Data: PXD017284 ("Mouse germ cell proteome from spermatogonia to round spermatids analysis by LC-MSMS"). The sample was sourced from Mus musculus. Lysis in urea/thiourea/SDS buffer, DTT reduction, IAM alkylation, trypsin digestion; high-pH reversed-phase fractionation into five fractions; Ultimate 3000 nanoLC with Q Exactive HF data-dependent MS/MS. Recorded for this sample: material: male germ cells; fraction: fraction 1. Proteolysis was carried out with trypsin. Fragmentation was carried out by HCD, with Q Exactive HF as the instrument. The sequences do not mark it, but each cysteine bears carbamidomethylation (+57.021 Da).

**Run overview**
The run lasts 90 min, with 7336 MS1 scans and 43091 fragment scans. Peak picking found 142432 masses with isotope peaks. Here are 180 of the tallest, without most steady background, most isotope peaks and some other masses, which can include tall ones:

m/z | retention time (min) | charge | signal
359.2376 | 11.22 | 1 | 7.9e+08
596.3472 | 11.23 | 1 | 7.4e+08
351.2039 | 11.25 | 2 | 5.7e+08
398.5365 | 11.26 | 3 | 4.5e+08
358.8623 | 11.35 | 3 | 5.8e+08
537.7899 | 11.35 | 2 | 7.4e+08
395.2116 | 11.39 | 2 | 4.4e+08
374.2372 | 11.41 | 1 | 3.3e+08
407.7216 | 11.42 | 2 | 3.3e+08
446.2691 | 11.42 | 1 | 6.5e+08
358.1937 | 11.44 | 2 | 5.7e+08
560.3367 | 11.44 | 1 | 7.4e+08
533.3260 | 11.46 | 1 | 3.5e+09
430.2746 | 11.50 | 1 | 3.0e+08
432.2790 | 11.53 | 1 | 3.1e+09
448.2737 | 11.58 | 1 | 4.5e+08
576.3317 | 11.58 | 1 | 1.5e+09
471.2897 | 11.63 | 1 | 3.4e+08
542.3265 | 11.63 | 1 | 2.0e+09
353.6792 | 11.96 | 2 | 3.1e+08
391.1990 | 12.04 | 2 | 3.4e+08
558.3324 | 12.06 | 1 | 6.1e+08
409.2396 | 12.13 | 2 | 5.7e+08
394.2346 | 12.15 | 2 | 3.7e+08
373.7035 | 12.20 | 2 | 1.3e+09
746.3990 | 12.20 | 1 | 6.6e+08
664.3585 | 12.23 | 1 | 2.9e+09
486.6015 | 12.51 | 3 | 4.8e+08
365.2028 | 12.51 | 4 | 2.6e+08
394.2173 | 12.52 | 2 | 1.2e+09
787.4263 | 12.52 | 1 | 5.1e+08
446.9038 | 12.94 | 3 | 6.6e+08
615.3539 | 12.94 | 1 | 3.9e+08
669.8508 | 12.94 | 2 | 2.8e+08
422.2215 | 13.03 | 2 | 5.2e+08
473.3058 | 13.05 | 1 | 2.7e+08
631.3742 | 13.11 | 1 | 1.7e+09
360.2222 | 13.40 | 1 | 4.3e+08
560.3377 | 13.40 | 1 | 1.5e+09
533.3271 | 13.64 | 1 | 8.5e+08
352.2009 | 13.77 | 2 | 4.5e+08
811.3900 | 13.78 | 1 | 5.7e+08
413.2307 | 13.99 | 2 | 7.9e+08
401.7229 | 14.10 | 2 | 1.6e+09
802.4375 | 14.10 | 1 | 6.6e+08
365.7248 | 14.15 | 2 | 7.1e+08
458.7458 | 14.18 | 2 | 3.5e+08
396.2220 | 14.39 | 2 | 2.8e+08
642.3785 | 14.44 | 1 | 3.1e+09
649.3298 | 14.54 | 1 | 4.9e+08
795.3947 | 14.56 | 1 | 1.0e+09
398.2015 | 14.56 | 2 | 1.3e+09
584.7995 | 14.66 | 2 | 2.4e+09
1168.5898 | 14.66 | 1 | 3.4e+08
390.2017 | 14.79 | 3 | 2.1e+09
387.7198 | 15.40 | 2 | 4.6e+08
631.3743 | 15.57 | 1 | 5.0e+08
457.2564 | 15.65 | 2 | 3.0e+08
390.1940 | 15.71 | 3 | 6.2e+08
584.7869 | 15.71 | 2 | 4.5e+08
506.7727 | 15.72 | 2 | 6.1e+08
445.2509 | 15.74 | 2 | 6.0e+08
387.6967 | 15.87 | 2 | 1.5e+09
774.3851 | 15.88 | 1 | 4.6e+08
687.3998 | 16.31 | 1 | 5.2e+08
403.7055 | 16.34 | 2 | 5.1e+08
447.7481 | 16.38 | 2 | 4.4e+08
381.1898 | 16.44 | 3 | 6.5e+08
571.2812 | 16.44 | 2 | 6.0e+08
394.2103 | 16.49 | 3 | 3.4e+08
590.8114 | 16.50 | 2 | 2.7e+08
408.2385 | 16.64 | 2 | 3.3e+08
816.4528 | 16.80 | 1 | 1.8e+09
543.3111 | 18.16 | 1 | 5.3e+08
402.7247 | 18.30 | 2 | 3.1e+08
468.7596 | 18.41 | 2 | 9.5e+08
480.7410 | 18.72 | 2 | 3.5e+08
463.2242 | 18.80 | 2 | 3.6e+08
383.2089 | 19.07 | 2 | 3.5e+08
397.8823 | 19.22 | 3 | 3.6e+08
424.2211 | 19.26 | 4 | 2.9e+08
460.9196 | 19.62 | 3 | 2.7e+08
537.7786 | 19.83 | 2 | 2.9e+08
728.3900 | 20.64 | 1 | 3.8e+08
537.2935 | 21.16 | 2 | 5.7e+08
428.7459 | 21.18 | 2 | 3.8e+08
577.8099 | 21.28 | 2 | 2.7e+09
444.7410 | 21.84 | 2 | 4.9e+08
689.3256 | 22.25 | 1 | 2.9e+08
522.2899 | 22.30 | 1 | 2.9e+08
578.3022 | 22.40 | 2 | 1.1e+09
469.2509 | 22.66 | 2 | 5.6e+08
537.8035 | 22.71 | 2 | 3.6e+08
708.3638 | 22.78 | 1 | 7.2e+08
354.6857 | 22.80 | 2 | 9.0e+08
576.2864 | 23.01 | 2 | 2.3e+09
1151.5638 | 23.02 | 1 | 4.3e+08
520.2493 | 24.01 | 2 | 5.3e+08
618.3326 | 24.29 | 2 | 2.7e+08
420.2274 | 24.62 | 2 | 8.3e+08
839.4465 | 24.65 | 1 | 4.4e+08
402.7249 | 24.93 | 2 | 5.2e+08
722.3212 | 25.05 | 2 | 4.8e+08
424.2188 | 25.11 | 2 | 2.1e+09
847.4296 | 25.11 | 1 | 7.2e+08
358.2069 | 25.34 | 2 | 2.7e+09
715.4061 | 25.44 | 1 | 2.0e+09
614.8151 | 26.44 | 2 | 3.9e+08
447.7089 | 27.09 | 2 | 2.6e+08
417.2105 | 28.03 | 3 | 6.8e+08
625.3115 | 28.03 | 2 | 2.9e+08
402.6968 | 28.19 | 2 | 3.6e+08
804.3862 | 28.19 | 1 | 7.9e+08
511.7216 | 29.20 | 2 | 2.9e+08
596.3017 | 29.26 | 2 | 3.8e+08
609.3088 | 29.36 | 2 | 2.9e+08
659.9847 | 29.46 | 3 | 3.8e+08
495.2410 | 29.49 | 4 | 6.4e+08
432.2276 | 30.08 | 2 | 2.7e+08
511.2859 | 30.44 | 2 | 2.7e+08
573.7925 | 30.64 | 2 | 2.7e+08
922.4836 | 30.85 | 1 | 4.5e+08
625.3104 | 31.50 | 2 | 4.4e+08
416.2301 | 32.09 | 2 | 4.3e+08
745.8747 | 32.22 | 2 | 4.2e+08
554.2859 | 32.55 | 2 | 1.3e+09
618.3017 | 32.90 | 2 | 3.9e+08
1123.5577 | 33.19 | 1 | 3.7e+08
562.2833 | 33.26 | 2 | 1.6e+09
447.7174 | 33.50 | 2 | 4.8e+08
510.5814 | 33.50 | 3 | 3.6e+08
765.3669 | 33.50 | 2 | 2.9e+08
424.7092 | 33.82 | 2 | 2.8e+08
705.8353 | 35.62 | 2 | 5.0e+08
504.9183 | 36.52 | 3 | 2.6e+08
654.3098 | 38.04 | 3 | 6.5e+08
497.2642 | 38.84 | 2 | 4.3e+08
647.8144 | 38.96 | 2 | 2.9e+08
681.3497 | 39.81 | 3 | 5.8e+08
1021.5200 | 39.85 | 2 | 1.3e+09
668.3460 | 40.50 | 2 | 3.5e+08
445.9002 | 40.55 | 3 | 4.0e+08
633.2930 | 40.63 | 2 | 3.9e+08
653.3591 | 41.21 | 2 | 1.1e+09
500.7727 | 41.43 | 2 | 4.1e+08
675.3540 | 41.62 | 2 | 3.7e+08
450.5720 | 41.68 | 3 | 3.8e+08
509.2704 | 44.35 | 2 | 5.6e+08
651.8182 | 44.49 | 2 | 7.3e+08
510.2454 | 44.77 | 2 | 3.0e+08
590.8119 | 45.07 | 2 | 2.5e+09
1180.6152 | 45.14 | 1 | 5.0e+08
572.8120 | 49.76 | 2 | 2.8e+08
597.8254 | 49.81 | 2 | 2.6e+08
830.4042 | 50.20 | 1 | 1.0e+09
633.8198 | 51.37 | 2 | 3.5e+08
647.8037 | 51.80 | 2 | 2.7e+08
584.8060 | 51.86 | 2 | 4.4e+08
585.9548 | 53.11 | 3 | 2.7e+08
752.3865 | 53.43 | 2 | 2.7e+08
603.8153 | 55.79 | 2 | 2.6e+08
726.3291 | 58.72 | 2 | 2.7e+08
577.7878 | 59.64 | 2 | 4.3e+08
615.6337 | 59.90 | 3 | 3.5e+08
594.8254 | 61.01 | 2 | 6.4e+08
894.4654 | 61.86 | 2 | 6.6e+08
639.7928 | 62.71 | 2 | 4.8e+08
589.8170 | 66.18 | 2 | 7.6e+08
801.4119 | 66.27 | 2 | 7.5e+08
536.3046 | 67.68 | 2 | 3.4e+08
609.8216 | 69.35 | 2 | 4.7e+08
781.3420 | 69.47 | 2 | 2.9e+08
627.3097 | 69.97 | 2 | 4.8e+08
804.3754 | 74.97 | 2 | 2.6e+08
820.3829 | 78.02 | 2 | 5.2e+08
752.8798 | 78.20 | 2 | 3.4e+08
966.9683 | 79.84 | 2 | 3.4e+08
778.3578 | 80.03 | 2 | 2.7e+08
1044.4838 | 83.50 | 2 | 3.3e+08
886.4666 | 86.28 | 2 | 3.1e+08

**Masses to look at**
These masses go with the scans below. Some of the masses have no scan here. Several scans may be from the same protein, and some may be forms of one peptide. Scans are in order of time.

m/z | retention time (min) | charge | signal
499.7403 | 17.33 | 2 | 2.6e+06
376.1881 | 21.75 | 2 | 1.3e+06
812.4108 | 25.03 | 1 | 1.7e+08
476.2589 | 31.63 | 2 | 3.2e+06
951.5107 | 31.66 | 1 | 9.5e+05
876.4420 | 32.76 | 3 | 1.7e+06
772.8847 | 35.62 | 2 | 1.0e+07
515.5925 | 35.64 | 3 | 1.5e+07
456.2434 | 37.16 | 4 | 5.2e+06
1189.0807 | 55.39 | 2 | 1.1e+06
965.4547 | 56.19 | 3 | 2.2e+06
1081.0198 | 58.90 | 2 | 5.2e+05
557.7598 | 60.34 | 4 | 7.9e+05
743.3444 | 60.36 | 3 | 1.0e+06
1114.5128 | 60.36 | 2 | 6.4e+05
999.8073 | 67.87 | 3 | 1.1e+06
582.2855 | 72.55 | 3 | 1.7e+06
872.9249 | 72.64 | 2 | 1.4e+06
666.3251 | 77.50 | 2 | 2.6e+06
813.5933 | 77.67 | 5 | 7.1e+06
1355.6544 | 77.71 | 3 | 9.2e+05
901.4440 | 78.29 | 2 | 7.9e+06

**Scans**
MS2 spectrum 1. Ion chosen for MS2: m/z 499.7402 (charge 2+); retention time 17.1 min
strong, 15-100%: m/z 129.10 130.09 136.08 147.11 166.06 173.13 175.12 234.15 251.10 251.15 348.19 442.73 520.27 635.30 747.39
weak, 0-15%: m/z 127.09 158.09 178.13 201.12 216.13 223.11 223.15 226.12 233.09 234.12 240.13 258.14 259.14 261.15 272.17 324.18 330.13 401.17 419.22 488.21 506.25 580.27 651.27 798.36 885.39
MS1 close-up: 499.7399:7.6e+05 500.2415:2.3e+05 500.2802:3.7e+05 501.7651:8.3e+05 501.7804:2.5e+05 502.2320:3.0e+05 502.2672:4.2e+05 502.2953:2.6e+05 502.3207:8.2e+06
Rank 1: LSYN(deam)TASNK 0.99
Source protein: Large ribosomal subunit protein eL34 (Rpl34, Q9D1R9)
Fragment matches: 129.10 y1-H2O, 130.09 y1-NH3, 136.08 imm Y, 147.11 y1, 173.13 a2, 201.12 b2, 223.11 internal SY-CO, 233.09 internal SY-H2O, 251.10 internal SY, 261.15 y2, 348.19 y3, 419.22 y4, 520.27 y5, 635.30 y6, 798.36 y7, 885.39 y8

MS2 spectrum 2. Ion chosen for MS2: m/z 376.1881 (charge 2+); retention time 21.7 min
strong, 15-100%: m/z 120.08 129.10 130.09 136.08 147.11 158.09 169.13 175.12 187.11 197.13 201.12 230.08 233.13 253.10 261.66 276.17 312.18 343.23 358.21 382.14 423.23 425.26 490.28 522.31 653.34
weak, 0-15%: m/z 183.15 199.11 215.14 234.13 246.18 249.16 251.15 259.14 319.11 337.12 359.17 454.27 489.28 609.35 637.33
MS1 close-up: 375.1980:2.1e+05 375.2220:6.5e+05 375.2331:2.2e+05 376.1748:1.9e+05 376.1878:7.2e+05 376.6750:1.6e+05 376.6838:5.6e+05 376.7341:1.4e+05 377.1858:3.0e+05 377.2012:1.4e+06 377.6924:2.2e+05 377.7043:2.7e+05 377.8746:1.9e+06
Rank 1: GGDVFTR 0.99
Source protein: Ribosomal protein S6 kinase alpha-6 (Rps6ka6, Q7TPS0)
Fragment matches: 120.08 imm F, 158.09 y1-NH3, 175.12 y1, 230.08 b3, 259.14 y2-NH3, 276.17 y2, 423.23 y3, 637.33 y5

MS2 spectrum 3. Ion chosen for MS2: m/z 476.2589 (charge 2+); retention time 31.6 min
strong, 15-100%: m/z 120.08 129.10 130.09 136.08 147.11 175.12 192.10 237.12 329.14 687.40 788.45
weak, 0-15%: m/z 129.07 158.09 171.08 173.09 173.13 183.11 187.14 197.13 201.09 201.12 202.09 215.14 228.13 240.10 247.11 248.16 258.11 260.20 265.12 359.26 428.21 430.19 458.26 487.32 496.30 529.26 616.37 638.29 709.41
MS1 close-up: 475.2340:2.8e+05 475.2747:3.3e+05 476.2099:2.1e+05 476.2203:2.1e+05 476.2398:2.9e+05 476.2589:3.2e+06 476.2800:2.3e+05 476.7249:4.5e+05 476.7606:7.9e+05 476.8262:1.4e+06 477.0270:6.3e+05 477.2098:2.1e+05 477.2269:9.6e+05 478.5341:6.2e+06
Rank 1: YTAEQVLK 0.99
Source protein: Ribosomal protein S6 kinase alpha-6 (Rps6ka6, Q7TPS0)
Fragment matches: 129.10 y1-H2O, 130.09 y1-NH3, 136.08 imm Y, 147.11 y1, 173.09 internal TA, 201.09 internal AE, 228.13 internal QV, 237.12 a2, 240.10 internal EQ-H2O, 247.11 b2-H2O, 258.11 internal EQ, 260.20 y2, 265.12 b2, 329.14 internal AEQ, 359.26 y3, 428.21 internal AEQV, 430.19 internal TAEQ, 487.32 y4, 616.37 y5, 687.40 y6, 788.45 y7

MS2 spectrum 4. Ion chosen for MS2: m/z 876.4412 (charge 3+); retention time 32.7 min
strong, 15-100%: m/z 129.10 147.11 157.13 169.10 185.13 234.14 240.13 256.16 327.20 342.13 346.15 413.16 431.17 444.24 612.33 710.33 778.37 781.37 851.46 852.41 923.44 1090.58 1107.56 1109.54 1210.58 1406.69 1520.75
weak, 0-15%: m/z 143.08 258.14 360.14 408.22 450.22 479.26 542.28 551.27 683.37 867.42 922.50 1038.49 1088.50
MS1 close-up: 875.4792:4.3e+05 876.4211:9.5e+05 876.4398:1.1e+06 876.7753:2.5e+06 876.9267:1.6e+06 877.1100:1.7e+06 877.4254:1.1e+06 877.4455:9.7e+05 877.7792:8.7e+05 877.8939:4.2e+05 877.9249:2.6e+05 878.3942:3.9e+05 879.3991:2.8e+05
Rank 1: unknown

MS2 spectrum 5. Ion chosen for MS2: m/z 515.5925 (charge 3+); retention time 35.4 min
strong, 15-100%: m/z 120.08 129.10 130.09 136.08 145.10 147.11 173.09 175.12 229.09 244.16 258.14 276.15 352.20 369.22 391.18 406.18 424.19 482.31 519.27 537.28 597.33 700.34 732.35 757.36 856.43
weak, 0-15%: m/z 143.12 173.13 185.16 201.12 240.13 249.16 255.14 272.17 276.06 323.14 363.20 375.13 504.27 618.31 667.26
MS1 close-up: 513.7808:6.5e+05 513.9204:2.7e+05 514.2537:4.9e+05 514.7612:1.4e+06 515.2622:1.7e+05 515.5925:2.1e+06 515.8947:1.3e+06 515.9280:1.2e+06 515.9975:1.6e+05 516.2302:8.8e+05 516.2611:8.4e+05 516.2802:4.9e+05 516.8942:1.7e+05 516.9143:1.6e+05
Rank 1: ANHTIYINNLN(deam)EK 0.99
Source protein: U1 small nuclear ribonucleoprotein A (Snrpa, Q62189)
Fragment matches: 129.10 y1-H2O, 130.09 y1-NH3, 136.08 imm Y, 147.11 y1, 229.09 internal NN, 258.14 y2-H2O, 276.15 y2, 323.14 b3, 352.20 internal HTI, 391.18 y3, 406.18 b4-H2O, 424.19 b4, 504.27 y4, 519.27 b5-H2O, 537.28 b5, 618.31 y5, 700.34 b6, 732.35 y6

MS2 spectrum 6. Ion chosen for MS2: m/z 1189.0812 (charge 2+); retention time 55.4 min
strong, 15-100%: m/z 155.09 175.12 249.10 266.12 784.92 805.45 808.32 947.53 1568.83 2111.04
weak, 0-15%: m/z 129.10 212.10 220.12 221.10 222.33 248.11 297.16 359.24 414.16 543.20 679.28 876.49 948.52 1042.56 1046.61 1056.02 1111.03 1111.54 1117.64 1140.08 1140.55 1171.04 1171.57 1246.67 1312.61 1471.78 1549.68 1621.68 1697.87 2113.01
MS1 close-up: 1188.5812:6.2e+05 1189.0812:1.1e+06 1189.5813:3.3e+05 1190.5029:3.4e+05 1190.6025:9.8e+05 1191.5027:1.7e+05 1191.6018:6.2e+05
Rank 1: HQPNSDEPPQEAVAAPYSVLAR via the M+1 peak 0.99
Source protein: Ribosomal protein S6 kinase alpha-6 (Rps6ka6, Q7TPS0)
Fragment matches: 175.12 y1, 212.10 internal PN, 248.11 b2-H2O, 249.10 b2-NH3, 266.12 b2, 359.24 y3, 414.16 internal PNSD, 543.20 internal PNSDE, 679.28 b6, 784.92 y15^2, 805.45 y7, 808.32 b7, 876.49 y8, 947.53 y9, 1056.02 y20^2, 1111.03 y21-H2O^2, 1111.54 y21-NH3^2, 1117.64 y11, 1246.67 y12, 1471.78 y14, 1568.83 y15, 1697.87 y16, 2111.04 y20

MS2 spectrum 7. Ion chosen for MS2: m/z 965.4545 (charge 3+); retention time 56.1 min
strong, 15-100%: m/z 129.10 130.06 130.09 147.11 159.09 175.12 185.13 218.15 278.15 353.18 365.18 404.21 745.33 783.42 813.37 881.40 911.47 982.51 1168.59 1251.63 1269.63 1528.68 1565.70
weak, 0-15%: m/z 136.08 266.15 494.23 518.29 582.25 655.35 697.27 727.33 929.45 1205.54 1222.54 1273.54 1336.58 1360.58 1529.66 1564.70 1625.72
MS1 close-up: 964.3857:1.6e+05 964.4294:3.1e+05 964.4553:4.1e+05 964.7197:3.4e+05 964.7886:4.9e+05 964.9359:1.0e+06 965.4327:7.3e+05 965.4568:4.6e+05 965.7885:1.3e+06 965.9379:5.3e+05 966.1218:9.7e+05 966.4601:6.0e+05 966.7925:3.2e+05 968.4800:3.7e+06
Rank 1: LAAYVHGAQAWTPPASGGDDALPEDGEAK 0.99
Source protein: Tripartite motif-containing 44 (Trim44, Q4KMS1)
Fragment matches: 129.10 y1-H2O, 130.09 y1-NH3, 136.08 imm Y, 147.11 y1, 159.09 imm W, 185.13 b2, 218.15 y2, 266.15 internal PPA, 353.18 internal PPAS, 404.21 y4, 518.29 b5, 655.35 b6, 727.33 y7-H2O, 745.33 y7, 783.42 b8, 813.37 y17^2, 911.47 b9, 929.45 y9, 982.51 b10, 1168.59 b11, 1251.63 b12-H2O, 1269.63 b12, 1273.54 y13, 1360.58 y14, 1528.68 y16, 1625.72 y17
Apparently also in the isolation window: LAEQAERYDEMVESMK (2+), giving 278.15 y2, 365.18 y3, 494.23 y4, 1205.54 b10, 1336.58 b11

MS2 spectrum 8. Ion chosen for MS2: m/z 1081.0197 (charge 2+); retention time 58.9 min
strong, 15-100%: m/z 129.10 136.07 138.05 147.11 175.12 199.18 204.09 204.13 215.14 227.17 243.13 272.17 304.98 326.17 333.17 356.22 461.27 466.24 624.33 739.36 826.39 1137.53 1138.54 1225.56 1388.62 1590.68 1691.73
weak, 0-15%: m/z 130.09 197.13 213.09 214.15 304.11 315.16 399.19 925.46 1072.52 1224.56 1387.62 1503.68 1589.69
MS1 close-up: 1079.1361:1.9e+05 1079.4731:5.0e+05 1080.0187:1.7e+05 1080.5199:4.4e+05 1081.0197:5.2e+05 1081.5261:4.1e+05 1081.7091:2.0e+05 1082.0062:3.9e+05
Rank 1: LLELTSDYSPDVSDYKEGK via the M+2 peak 0.99
Source protein: Coilin (Coil, Q5SU73)
Fragment matches: 129.10 y1-H2O, 130.09 y1-NH3, 136.07 imm Y, 147.11 y1, 197.13 internal LT-H2O, 199.18 a2, 204.13 y2, 213.09 internal PD, 215.14 internal LT, 227.17 b2, 243.13 internal LE, 304.11 internal TSD, 315.16 y3-H2O, 333.17 y3, 356.22 b3, 399.19 internal SPDV, 461.27 y4, 624.33 y5, 739.36 y6, 826.39 y7, 925.46 y8, 1137.53 y10, 1138.54 y10 isotope, 1224.56 y11, 1225.56 y11 isotope, 1387.62 y12, 1388.62 y12 isotope, 1589.69 y14

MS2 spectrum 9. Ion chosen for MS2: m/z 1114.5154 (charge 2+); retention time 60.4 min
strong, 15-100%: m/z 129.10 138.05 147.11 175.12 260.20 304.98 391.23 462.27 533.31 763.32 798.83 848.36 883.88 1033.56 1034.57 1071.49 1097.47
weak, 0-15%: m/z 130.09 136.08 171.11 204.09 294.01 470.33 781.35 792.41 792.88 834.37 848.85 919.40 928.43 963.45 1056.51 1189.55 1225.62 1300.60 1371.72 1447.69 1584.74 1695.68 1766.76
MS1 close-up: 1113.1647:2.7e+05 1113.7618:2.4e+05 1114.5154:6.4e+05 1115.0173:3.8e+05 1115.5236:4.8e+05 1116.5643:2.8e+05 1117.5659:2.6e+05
Rank 1: ATGEADVHFDTHEDAVAAMLK 0.99
Source protein: G-rich sequence factor 1 (Grsf1, Q8C5Q4)
Fragment matches: 129.10 y1-H2O, 130.09 y1-NH3, 147.11 y1, 171.11 internal AV, 260.20 y2, 391.23 y3, 462.27 y4, 533.31 y5, 763.32 b14^2, 781.35 b8, 792.88 y14^2, 798.83 b15^2, 848.36 b16^2, 883.88 b17^2, 919.40 b18^2, 928.43 b9, 1300.60 y12, 1447.69 y13, 1584.74 y14, 1766.76 b17

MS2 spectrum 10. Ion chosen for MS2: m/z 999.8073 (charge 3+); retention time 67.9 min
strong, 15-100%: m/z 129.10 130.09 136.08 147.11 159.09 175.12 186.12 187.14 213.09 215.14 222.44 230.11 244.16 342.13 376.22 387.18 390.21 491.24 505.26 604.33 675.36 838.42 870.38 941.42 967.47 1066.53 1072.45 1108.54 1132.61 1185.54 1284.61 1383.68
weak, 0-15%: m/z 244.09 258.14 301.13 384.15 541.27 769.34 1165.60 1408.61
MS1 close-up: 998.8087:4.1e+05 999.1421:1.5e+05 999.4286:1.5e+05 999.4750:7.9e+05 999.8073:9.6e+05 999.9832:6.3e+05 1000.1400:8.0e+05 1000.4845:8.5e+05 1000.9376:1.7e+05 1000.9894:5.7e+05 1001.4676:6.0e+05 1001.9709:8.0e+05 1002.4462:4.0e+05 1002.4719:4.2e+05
Rank 1: EPGKFDLVYHNEN(deam)GTEVVEYAVTQEK via the M+1 peak 0.75; else EPGKFDLVYHN(deam)ENGTEVVEYAVTQEK via the M+1 peak 0.15
Source protein: Coilin (Coil, Q5SU73)
Fragment matches, assuming the first: 129.10 y1-H2O, 130.09 y1-NH3, 136.08 imm Y, 147.11 y1, 258.14 y2-H2O, 376.22 internal LVY, 387.18 y3-NH3, 491.24 internal DLVY, 505.26 y4, 541.27 b5-H2O, 604.33 y5, 675.36 y6, 838.42 y7, 967.47 y8, 1066.53 y9, 1165.60 y10

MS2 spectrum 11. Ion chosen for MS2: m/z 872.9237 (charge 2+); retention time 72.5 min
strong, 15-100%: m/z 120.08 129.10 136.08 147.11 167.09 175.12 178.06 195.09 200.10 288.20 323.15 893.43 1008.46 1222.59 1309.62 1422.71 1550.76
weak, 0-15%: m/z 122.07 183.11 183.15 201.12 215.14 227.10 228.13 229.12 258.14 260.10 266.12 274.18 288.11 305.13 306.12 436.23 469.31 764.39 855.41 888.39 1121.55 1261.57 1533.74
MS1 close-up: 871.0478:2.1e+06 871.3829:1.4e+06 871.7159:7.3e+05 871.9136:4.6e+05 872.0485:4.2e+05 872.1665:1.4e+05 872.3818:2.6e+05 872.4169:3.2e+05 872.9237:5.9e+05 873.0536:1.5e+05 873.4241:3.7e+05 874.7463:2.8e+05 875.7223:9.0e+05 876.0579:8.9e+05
Rank 1: GHQLSTLDEAFEELR 0.99
Source protein: Tripartite motif-containing 44 (Trim44, Q4KMS1)
Fragment matches: 120.08 imm F, 167.09 a2, 175.12 y1, 183.11 internal LS-H2O, 195.09 b2, 201.12 internal LS, 215.14 internal TL, 229.12 internal LD, 266.12 internal HQ, 288.20 y2, 305.13 b3-H2O, 306.12 b3-NH3, 323.15 b3, 436.23 b4, 764.39 y6, 893.43 y7, 1008.46 y8, 1121.55 y9, 1222.59 y10, 1309.62 y11, 1422.71 y12, 1533.74 y13-NH3, 1550.76 y13

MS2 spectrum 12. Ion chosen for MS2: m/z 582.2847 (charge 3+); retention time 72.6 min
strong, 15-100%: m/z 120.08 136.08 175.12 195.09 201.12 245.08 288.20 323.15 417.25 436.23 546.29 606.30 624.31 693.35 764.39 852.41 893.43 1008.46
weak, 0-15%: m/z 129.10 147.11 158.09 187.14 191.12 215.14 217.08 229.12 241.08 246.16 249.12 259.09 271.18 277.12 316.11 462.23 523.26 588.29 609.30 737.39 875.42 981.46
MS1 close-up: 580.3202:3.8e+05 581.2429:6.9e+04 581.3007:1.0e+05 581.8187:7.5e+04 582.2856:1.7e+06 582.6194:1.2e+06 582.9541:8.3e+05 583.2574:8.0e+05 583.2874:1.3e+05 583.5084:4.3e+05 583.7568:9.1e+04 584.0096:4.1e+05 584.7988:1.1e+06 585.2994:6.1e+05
Same neutral mass as scan 11, in a different charge state and at about the same time. Recurring here: that scan's b2, b3, b4, y1, y2, y6, y7 and y8.
Rank 1: GHQLSTLDEAFEELR 0.99
Source protein: Tripartite motif-containing 44 (Trim44, Q4KMS1)
Fragment matches: 120.08 imm F, 158.09 y1-NH3, 175.12 y1, 187.14 internal TL-CO, 195.09 b2, 201.12 internal LS, 215.14 internal TL, 217.08 internal DE-CO, 229.12 internal LD, 241.08 internal EE-H2O, 245.08 internal DE, 249.12 internal FE-CO, 259.09 internal EE, 271.18 y2-NH3, 277.12 internal FE, 288.20 y2, 316.11 internal DEA, 323.15 b3, 417.25 y3, 436.23 b4, 523.26 b5, 546.29 y4, 606.30 b6-H2O, 624.31 b6, 693.35 y5, 737.39 b7, 764.39 y6, 852.41 b8, 875.42 y7-H2O, 893.43 y7, 981.46 b9, 1008.46 y8

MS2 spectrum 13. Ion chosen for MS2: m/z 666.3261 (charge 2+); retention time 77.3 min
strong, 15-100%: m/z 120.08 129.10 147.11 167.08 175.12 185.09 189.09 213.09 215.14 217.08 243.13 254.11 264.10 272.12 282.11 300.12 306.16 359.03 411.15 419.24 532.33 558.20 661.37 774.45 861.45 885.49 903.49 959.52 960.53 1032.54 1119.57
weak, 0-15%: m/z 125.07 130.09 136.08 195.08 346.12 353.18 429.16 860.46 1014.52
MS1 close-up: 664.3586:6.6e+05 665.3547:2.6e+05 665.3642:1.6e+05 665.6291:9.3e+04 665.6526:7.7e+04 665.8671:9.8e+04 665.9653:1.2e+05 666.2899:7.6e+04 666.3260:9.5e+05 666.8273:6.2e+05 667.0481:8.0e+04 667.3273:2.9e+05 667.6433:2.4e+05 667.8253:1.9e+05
Rank 1: DPSEEIEILMR 0.99
Source protein: Ribosomal protein S6 kinase alpha-6 (Rps6ka6, Q7TPS0)
Fragment matches: 175.12 y1, 185.09 a2, 189.09 internal SE-CO, 195.08 b2-H2O, 213.09 b2, 215.14 internal EI-CO, 217.08 internal SE, 243.13 internal EI, 272.12 a3, 282.11 b3-H2O, 300.12 b3, 306.16 y2, 346.12 internal SEE, 411.15 b4-H2O, 419.24 y3, 429.16 b4, 532.33 y4, 558.20 b5, 661.37 y5, 774.45 y6, 885.49 y7-H2O, 903.49 y7, 1014.52 y8-H2O, 1032.54 y8, 1119.57 y9

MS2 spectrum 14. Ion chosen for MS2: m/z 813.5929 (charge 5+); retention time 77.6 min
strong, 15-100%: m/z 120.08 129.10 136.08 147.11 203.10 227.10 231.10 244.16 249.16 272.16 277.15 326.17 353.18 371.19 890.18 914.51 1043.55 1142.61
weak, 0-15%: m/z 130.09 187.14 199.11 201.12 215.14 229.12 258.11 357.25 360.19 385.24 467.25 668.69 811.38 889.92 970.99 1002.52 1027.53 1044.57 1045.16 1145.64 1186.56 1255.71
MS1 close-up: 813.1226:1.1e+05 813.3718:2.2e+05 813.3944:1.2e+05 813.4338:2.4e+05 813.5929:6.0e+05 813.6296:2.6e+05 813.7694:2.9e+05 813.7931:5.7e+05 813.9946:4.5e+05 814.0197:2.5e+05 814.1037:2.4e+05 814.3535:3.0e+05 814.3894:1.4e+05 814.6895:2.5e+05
Rank 1: YITEPEVVFEEHEVNEDIRPMTAFESDKEIELPK via the M+1 peak 0.60
Source protein: G-rich sequence factor 1 (Grsf1, Q8C5Q4), if the peptide is right
Fragment matches: 120.08 imm F, 129.10 y1-H2O, 130.09 y1-NH3, 136.08 imm Y, 147.11 y1, 187.14 internal IT-CO, 199.11 internal EP-CO, 201.12 internal EV-CO, 203.10 internal TE-CO, 215.14 internal IT, 227.10 internal EP, 229.12 internal EV, 231.10 internal TE, 244.16 y2, 249.16 a2, 277.15 b2, 326.17 internal PEV, 357.25 y3, 360.19 b3-H2O, 668.69 y17^3, 1002.52 y17^2

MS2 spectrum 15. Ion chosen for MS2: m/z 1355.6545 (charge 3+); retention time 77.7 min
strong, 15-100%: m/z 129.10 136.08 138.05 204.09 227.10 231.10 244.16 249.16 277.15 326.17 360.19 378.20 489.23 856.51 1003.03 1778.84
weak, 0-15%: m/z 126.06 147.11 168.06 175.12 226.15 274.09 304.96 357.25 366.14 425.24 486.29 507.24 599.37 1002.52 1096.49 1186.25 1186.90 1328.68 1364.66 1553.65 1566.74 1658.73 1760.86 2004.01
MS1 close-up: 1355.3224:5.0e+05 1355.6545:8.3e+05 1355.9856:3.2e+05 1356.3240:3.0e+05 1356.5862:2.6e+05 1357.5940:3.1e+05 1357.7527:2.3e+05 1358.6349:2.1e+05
Rank 1: YITEPEVVFEEHEVNEDIRPMTAFESDKEIELPK via the M+2 peak 0.90
Source protein: G-rich sequence factor 1 (Grsf1, Q8C5Q4)
Fragment matches: 129.10 y1-H2O, 136.08 imm Y, 147.11 y1, 226.15 y2-H2O, 227.10 internal EP, 231.10 internal TE, 244.16 y2, 249.16 a2, 277.15 b2, 326.17 internal PEV, 357.25 y3, 360.19 b3-H2O, 378.20 b3, 425.24 internal PEVV, 486.29 y4, 489.23 b4-H2O, 507.24 b4, 599.37 y5, 856.51 y7, 1002.52 y17^2, 1566.74 y26^2, 1778.84 y30^2, 2004.01 y17

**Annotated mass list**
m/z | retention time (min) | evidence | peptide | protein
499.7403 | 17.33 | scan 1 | LSYN(deam)TASNK | Rpl34
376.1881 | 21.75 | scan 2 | GGDVFTR | Rps6ka6
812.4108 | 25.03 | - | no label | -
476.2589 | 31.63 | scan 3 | YTAEQVLK | Rps6ka6
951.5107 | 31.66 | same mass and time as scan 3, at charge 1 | YTAEQVLK | Rps6ka6
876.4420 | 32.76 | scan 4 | no label | -
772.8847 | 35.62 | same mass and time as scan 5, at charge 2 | ANHTIYINNLN(deam)EK | Snrpa
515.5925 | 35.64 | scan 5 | ANHTIYINNLN(deam)EK | Snrpa
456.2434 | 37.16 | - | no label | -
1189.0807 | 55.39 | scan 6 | HQPNSDEPPQEAVAAPYSVLAR via the M+1 peak | Rps6ka6
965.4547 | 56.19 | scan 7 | LAAYVHGAQAWTPPASGGDDALPEDGEAK | Trim44
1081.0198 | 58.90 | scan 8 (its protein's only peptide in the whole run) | LLELTSDYSPDVSDYKEGK via the M+2 peak | Coil (rests on one peptide)
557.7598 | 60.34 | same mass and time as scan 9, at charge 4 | ATGEADVHFDTHEDAVAAMLK | Grsf1
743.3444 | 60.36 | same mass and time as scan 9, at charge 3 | ATGEADVHFDTHEDAVAAMLK | Grsf1
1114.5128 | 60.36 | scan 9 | ATGEADVHFDTHEDAVAAMLK | Grsf1
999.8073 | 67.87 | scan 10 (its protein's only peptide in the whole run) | EPGKFDLVYHNEN(deam)GTEVVEYAVTQEK via the M+1 peak (uncertain) | Coil (rests on one peptide)
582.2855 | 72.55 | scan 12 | GHQLSTLDEAFEELR | Trim44
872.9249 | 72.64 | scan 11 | GHQLSTLDEAFEELR | Trim44
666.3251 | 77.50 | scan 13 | DPSEEIEILMR | Rps6ka6
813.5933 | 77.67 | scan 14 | YITEPEVVFEEHEVNEDIRPMTAFESDKEIELPK via the M+1 peak (uncertain) | Grsf1, if the peptide is right
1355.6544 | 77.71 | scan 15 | YITEPEVVFEEHEVNEDIRPMTAFESDKEIELPK via the M+2 peak | Grsf1
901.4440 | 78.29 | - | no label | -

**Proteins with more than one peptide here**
- Scans 2, 3, 6 and 13: 4 peptides of Ribosomal protein S6 kinase alpha-6 (Rps6ka6, Q7TPS0). These scans cover residues 177-183, 483-493, 692-699 and 712-733 of its 764 residues.
- Scans 7, 11 and 12: 2 peptides of Tripartite motif-containing 44 (Trim44, Q4KMS1). These scans cover residues 57-85 and 210-224 of its 345 residues.
- Scans 8 and 10: 2 peptides of Coilin (Coil, Q5SU73). These scans cover residues 478-496 and 520-545 of its 570 residues.
- Scans 9 and 15: 2 peptides of G-rich sequence factor 1 (Grsf1, Q8C5Q4). These scans cover residues 348-381 and 438-458 of its 479 residues. Scan 14 may belong here too.